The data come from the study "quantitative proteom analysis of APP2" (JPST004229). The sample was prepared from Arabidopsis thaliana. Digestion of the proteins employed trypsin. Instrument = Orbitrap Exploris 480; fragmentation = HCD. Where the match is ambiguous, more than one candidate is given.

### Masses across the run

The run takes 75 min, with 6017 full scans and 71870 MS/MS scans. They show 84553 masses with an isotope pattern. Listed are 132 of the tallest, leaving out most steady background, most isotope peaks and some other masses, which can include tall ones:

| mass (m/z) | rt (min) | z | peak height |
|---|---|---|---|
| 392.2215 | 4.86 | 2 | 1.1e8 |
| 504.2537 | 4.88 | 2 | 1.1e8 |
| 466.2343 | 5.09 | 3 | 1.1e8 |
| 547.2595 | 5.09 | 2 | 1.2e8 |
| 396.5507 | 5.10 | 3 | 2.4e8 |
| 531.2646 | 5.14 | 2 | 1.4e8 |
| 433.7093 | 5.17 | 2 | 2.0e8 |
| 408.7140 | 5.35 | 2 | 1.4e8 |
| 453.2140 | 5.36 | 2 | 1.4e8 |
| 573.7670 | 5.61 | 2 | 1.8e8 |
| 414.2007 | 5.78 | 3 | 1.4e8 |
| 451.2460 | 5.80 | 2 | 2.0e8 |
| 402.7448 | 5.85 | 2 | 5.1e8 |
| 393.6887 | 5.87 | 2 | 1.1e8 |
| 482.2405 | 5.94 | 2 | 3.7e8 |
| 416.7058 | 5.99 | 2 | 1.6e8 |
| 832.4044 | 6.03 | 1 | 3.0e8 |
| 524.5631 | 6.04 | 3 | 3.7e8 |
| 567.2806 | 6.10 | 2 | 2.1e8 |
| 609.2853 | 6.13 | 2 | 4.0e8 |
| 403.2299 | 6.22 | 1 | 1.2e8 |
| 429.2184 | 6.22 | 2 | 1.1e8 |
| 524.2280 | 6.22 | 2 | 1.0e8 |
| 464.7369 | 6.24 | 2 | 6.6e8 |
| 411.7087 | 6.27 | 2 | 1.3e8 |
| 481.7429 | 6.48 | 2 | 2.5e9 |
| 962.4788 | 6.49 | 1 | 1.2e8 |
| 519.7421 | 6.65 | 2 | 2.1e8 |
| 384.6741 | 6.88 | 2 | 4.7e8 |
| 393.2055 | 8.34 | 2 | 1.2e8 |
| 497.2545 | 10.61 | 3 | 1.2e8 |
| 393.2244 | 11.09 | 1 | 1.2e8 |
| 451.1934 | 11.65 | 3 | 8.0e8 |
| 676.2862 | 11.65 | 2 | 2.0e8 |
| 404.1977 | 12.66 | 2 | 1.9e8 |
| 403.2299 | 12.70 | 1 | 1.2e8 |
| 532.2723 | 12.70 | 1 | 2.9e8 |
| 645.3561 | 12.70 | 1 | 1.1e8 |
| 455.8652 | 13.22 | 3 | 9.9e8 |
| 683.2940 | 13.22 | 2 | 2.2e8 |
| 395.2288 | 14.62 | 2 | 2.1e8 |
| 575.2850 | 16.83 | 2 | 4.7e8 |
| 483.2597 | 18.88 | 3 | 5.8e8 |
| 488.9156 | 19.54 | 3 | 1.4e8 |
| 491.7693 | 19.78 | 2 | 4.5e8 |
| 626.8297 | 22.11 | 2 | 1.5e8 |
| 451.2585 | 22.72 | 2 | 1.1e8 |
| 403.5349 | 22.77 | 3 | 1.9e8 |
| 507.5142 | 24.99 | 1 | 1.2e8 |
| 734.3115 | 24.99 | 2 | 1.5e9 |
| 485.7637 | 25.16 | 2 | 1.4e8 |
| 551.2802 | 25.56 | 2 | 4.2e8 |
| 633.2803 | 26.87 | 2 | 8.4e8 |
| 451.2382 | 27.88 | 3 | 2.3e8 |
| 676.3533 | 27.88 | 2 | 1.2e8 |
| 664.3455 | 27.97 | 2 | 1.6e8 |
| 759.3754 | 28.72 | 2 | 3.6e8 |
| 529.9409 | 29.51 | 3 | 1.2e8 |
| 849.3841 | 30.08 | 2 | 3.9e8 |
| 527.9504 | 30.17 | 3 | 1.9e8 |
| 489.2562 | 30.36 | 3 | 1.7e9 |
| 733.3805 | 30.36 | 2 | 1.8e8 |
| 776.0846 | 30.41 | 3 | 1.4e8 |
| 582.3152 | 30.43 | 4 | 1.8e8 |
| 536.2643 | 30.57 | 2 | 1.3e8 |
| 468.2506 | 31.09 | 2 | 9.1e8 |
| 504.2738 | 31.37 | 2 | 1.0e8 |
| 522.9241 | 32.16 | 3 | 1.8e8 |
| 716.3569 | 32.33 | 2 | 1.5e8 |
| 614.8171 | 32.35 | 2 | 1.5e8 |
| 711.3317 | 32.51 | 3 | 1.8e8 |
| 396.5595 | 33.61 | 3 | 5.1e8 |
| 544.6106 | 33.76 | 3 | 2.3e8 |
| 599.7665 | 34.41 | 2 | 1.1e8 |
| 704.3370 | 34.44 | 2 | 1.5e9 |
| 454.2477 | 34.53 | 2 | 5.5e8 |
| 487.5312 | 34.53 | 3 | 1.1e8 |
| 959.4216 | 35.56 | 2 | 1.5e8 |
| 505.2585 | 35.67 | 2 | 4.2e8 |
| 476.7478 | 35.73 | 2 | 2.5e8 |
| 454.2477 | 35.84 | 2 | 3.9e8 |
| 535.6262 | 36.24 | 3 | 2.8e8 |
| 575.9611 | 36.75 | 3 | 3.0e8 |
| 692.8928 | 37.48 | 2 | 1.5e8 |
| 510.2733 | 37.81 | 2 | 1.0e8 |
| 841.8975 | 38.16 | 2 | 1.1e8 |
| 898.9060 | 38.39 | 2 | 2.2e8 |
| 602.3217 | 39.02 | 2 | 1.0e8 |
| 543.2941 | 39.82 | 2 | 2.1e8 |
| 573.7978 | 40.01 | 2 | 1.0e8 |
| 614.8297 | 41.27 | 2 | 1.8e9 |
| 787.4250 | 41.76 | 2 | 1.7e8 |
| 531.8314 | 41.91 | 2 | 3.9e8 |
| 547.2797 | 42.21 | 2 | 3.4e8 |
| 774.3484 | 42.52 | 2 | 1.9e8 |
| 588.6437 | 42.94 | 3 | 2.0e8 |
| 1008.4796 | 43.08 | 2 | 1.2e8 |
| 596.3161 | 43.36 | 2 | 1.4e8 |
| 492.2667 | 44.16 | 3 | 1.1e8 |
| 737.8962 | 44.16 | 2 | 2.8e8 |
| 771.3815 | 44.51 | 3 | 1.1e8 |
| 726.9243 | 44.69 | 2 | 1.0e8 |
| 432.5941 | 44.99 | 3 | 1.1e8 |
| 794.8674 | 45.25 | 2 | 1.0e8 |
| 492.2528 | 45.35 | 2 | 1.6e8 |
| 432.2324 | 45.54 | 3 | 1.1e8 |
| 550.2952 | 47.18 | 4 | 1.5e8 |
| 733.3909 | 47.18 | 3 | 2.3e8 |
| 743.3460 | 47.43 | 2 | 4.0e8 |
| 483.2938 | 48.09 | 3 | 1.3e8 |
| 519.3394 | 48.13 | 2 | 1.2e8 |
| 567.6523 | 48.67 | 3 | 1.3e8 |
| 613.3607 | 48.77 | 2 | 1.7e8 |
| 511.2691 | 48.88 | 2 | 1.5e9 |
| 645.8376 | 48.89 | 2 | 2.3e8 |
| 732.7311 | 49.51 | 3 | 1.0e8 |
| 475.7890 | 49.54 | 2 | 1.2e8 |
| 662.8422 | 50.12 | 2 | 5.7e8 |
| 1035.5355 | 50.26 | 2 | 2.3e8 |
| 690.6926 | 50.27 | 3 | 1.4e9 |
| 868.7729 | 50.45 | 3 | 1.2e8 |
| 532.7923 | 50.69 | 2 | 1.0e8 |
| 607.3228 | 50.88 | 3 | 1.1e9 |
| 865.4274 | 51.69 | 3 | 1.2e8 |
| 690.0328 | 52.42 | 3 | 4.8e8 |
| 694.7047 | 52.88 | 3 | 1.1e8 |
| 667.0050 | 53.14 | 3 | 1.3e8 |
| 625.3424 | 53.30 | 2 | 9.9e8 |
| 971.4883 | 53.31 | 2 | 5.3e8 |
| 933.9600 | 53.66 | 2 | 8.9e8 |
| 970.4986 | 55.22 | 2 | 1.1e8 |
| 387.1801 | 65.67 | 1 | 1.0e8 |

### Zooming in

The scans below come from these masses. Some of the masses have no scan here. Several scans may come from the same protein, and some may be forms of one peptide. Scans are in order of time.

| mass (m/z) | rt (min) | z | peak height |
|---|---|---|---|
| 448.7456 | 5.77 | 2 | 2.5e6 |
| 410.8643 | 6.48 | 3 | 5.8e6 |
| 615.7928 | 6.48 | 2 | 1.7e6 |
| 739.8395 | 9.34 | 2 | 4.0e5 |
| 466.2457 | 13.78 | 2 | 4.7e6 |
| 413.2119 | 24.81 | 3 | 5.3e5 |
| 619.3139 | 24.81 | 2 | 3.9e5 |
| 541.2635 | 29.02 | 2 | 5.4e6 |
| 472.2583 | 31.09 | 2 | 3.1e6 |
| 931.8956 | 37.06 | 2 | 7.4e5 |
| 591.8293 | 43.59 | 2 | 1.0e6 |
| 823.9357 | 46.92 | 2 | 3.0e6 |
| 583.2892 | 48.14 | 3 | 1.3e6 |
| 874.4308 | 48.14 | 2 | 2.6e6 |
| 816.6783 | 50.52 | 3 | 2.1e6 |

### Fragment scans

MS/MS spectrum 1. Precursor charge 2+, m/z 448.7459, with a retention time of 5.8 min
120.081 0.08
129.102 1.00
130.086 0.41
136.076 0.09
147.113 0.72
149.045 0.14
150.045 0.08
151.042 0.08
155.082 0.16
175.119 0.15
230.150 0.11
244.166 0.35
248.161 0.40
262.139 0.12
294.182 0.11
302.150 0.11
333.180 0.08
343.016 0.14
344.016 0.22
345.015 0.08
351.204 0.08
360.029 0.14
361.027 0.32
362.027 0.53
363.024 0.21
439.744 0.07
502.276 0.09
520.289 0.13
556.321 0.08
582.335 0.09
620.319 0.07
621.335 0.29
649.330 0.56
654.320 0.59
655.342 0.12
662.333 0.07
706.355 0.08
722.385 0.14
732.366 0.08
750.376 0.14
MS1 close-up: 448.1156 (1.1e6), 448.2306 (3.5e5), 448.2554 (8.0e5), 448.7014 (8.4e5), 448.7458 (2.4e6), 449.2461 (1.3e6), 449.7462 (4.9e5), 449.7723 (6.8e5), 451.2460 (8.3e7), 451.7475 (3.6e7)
Proposed sequence: RYLSETK, high
Peak annotations: y1-H2O = 129.10, y1 = 147.11, b5 = 649.33, y1-NH3 = 130.09, y2 = 248.16, a5 = 621.34, b6 = 750.38, a6 = 722.39, b4 = 520.29, y2-H2O = 230.15, b4-H2O = 502.28, Imm-Y = 136.08, b6-H2O = 732.37, parent-H2O²⁺ = 439.74

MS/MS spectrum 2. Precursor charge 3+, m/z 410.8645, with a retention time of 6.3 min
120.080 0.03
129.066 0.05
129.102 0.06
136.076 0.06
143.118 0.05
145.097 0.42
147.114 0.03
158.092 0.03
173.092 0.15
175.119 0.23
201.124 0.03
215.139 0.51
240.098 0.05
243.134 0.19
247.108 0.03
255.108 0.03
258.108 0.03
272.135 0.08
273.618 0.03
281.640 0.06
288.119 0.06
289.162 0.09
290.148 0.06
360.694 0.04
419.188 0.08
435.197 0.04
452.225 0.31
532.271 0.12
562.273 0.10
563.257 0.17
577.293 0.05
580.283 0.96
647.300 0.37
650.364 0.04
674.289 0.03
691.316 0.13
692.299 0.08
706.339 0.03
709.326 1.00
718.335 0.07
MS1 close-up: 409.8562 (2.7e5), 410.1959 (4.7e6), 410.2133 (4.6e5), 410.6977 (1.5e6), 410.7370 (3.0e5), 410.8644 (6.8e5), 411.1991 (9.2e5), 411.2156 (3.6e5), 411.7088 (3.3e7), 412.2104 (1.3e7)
Proposed sequence: AGEIGSSTM(+15.99)PHK, fairly high
Peak annotations: y11²⁺ = 580.28, y1-H2O = 129.10, b3-H2O = 240.10, b2 = 129.07, y1 = 147.11, b3 = 258.11
Probable second peptide in the scan: TADIEDR (2+, m/z 410.20): b2 = 173.09, y1 = 175.12, b3 = 288.12, y2 = 290.15, y3 = 419.19, y4 = 532.27, y5 = 647.30, y6 = 718.34

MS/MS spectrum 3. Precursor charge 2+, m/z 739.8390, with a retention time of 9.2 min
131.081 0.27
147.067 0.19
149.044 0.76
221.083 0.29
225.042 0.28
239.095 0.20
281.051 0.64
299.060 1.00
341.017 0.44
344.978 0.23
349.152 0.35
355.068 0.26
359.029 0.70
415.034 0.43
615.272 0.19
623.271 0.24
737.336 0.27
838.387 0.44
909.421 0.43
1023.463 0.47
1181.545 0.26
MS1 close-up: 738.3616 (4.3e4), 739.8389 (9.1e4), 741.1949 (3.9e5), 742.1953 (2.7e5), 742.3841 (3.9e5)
Proposed sequence: EPASANATTSSAESR, fairly high
Peak annotations: y10 = 1023.46, y8 = 838.39, y9 = 909.42, y7 = 737.34, y12 = 1181.55, b7-H2O = 623.27

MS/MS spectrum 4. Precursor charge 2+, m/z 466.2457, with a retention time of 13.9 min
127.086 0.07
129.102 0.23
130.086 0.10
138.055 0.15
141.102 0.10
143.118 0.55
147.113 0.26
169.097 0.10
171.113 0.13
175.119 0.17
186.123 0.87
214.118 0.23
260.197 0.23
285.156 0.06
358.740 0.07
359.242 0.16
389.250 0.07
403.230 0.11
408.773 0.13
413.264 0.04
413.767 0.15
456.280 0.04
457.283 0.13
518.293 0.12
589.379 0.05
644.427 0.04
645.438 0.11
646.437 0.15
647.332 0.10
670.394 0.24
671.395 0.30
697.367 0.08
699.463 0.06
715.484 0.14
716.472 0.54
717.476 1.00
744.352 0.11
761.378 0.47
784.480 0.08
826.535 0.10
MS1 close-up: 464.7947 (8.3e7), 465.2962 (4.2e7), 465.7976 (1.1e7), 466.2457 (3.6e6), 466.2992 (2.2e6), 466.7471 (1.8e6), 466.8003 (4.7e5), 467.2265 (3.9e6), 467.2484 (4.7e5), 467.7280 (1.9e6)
Proposed sequence: AVNEETIR, high
Peak annotations: a2 = 143.12, y6 = 761.38, y1 = 175.12, b2 = 171.11, y4 = 518.29, y6-NH3 = 744.35, y5 = 647.33, y3 = 389.25, b3 = 285.16

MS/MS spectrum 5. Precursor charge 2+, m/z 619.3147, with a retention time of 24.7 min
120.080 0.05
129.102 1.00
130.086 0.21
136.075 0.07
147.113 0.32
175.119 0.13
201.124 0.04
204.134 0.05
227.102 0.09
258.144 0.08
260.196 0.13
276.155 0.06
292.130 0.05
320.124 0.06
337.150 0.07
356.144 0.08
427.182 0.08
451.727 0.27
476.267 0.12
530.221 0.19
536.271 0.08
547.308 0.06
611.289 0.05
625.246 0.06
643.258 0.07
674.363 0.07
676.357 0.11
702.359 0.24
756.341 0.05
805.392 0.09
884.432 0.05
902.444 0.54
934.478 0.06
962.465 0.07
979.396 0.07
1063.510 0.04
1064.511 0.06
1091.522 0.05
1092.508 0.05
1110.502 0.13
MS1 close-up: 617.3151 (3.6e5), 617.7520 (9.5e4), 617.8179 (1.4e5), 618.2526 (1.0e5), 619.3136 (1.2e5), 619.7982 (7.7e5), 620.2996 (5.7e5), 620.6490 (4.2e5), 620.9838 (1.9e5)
Proposed sequence: RYGVPEPYEK, fairly high
Peak annotations: y1-H2O = 129.10, y1 = 147.11, b6 = 702.36, y1-NH3 = 130.09, b4 = 476.27, y4 = 536.27, y2-H2O = 258.14, a6 = 674.36, Imm-Y = 136.08, b8 = 962.47, y2 = 276.16, y9-NH3 = 1064.51, a8 = 934.48, b9 = 1091.52, y9-H2O = 1063.51

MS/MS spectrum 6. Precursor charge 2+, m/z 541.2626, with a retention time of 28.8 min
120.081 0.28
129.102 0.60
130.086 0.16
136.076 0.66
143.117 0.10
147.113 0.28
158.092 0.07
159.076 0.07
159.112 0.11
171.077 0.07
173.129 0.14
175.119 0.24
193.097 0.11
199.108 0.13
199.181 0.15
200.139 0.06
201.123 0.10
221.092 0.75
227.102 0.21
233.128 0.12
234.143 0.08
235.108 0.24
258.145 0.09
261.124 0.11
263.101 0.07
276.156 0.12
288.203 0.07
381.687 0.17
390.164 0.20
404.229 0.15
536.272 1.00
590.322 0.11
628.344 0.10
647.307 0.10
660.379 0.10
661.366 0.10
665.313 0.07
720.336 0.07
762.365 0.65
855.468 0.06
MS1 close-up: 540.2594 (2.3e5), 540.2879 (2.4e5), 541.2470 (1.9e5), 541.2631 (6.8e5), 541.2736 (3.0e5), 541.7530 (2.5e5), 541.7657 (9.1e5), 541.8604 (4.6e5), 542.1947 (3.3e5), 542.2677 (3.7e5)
Relative to scan 5, this peptide measures about 156.10 Da lighter. Recurring here: scan 5's y1, y2 and y4.
Proposed sequence: YGVPEPYEK, high
Peak annotations: y4 = 536.27, b2 = 221.09, Imm-Y = 136.08, y6 = 762.37, y1-H2O = 129.10, y1 = 147.11, internal PE = 227.10, internal EPY = 390.16, y6²⁺ = 381.69, y1-NH3 = 130.09, internal PE-CO = 199.11, y2 = 276.16, internal PY-CO = 233.13, internal PY = 261.12, a2 = 193.10, y5-H2O = 647.31, y2-H2O = 258.15, y5 = 665.31

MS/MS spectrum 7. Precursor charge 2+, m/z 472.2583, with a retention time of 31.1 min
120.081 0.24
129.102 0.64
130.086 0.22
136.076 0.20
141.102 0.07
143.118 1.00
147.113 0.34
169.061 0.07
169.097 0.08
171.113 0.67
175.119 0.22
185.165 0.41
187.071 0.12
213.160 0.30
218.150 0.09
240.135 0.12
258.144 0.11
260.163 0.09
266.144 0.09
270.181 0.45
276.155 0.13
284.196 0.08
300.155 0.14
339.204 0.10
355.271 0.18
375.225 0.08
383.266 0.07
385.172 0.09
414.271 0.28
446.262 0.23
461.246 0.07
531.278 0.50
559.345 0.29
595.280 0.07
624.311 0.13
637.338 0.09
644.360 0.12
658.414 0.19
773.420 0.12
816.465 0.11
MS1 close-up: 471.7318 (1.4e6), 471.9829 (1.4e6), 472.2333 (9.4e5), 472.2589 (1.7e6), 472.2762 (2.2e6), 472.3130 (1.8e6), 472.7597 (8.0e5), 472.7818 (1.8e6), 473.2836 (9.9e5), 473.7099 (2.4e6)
Proposed sequence: GLELPSEAK, high
Peak annotations: a2 = 143.12, b2 = 171.11, y1-H2O = 129.10, y5 = 531.28, y1 = 147.11, y1-NH3 = 130.09, b3 = 300.16, y6 = 644.36, y2 = 218.15, internal PSEA = 385.17, y5²⁺ = 266.14

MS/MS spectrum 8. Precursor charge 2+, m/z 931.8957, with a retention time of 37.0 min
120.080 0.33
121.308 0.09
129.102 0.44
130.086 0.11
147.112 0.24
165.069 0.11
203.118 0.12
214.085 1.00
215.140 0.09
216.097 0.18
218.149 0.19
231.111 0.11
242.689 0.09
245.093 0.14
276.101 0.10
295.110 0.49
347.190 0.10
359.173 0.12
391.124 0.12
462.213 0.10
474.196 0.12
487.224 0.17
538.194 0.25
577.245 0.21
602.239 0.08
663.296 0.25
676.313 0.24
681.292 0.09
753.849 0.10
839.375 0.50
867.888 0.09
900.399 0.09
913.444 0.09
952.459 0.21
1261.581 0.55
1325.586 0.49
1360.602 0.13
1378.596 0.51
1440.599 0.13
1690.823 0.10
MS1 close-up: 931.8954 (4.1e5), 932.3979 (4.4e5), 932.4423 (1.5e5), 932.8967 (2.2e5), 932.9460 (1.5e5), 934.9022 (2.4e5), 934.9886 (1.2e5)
Proposed sequence: FM(+15.99)QDPM(+15.99)EIYVDDEAK, high
Peak annotations: y11-CH4SO = 1261.58, y7 = 839.38, y11 = 1325.59, b2 = 295.11, y1-H2O = 129.10, Imm-F = 120.08, y11²⁺ = 663.30, b4 = 538.19, y1 = 147.11, y6 = 676.31, y8 = 952.46, y5 = 577.25, y2 = 218.15, internal PM(+15.99) = 245.09, y12 = 1440.60, b4-CH4SO = 474.20, b3-CH4SO = 359.17, internal M(+15.99)QD = 391.12, b2-CH4SO = 231.11, y1-NH3 = 130.09, y4 = 462.21, y3 = 347.19, internal M(+15.99)Q = 276.10

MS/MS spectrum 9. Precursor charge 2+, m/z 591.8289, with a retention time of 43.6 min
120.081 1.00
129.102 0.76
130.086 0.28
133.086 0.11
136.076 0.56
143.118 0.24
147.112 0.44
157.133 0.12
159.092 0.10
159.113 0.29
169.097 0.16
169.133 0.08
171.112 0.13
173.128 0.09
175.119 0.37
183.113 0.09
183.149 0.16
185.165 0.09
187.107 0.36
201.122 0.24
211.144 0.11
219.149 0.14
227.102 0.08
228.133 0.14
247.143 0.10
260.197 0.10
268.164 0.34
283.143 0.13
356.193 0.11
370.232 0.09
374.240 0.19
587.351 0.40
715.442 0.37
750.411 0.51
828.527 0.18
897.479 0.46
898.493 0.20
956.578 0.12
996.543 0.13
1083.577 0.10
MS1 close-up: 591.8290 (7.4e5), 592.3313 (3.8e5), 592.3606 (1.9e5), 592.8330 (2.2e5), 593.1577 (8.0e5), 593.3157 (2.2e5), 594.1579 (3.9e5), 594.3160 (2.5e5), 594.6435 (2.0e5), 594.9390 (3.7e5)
Proposed sequence: VSVFYGGVNIK, high
Peak annotations: Imm-F = 120.08, y1-H2O = 129.10, Imm-Y = 136.08, y7 = 750.41, y8 = 897.48, y1 = 147.11, y6 = 587.35, b2 = 187.11, b3-H2O = 268.16, a2 = 159.11, y1-NH3 = 130.09, y3 = 374.24, b2-H2O = 169.10, internal VF-CO = 219.15, internal NI = 228.13, y9 = 996.54, y10 = 1083.58, y2 = 260.20, internal VF = 247.14

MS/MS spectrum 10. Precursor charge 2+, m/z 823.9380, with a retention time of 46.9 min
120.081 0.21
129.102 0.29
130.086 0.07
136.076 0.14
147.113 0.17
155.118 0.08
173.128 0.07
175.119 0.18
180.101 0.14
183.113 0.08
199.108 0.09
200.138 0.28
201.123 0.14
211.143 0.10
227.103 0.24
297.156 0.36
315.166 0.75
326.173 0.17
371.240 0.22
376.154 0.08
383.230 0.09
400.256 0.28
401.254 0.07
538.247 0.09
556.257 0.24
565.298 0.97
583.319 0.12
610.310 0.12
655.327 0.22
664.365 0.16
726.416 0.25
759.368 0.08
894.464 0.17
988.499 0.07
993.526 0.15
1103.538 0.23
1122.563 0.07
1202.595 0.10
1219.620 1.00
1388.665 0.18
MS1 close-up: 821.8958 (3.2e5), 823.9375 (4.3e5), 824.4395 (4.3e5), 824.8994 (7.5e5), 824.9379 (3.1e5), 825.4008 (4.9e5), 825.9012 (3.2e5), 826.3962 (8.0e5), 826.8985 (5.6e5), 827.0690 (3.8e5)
Proposed sequence: LSNIPEVTEVPSFSK, high
Peak annotations: y11 = 1219.62, y5 = 565.30, b3 = 315.17, b3-H2O = 297.16, y1-H2O = 129.10, internal PE = 227.10, internal PEVTE = 556.26, internal PEVTEV = 655.33, Imm-F = 120.08, y1 = 147.11, y8 = 894.46, internal PEV = 326.17, y6 = 664.37, y9 = 993.53, b2 = 201.12, y11²⁺ = 610.31, y11-NH3 = 1202.60, internal IP = 211.14, internal PE-CO = 199.11, b2-H2O = 183.11, y10 = 1122.56, y1-NH3 = 130.09, a2 = 173.13

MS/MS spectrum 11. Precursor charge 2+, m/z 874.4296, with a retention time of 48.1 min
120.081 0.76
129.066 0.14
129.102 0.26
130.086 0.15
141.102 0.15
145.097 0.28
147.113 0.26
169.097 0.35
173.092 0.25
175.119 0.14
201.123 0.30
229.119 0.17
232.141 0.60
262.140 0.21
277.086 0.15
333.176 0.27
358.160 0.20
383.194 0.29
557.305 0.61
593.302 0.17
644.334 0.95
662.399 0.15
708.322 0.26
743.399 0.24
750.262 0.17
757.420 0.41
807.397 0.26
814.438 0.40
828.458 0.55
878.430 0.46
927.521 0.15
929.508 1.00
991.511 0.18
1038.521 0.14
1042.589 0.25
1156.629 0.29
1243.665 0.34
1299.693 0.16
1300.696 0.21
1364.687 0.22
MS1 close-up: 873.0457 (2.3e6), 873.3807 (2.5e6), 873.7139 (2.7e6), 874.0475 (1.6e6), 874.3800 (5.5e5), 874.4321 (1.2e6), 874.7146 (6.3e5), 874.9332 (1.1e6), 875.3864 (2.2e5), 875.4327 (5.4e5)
Proposed sequence: DLEM(+15.99)SNLTALSPLDGR, high
Peak annotations: y9 = 929.51, y6 = 644.33, y5 = 557.31, y2 = 232.14, y8 = 828.46, y7 = 757.42, y12 = 1243.67, a2 = 201.12, internal PLDG = 383.19, y11 = 1156.63, internal TA-CO = 145.10, internal TA = 173.09, y10 = 1042.59, b3 = 358.16, b2 = 229.12, internal EM(+15.99) = 277.09, y1 = 175.12

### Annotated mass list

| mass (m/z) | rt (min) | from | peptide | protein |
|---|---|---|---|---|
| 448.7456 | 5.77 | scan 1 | RYLSETK | Adenylosuccinate lyase (Q8RY94) |
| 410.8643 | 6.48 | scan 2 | AGEIGSSTM(+15.99)PHK | Adenylosuccinate lyase (Q8RY94) |
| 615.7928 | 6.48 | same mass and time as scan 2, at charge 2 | AGEIGSSTM(+15.99)PHK | Adenylosuccinate lyase (Q8RY94) |
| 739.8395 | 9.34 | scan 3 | EPASANATTSSAESR | ISPE |
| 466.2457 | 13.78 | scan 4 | AVNEETIR | Adenylosuccinate lyase (Q8RY94) |
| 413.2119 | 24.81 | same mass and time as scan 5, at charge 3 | RYGVPEPYEK | Adenylosuccinate lyase (Q8RY94) |
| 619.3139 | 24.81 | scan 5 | RYGVPEPYEK | Adenylosuccinate lyase (Q8RY94) |
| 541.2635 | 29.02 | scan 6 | YGVPEPYEK | Adenylosuccinate lyase (Q8RY94) |
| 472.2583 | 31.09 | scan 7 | GLELPSEAK | Adenylosuccinate lyase (Q8RY94) |
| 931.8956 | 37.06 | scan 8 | FM(+15.99)QDPM(+15.99)EIYVDDEAK | RH56 |
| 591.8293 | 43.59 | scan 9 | VSVFYGGVNIK | RH56 |
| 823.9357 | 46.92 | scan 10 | LSNIPEVTEVPSFSK | Adenylosuccinate lyase (Q8RY94) |
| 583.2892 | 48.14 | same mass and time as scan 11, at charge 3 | DLEM(+15.99)SNLTALSPLDGR | Adenylosuccinate lyase (Q8RY94) |
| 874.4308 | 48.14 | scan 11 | DLEM(+15.99)SNLTALSPLDGR | Adenylosuccinate lyase (Q8RY94) |
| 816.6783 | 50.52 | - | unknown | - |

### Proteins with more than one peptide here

- Scans 1, 2, 4, 5, 6, 7, 10 and 11: 8 peptides of Adenylosuccinate lyase (At4g18440, Q8RY94). These scans cover residues 73-88, 120-134, 269-275, 363-374, 468-477, 486-493 and 498-506 of its 536 residues.
- Scans 8 and 9: 2 peptides of DEAD-box ATP-dependent RNA helicase 56 (RH56, Q9LFN6). These scans cover residues 146-156 and 243-257 of its 427 residues.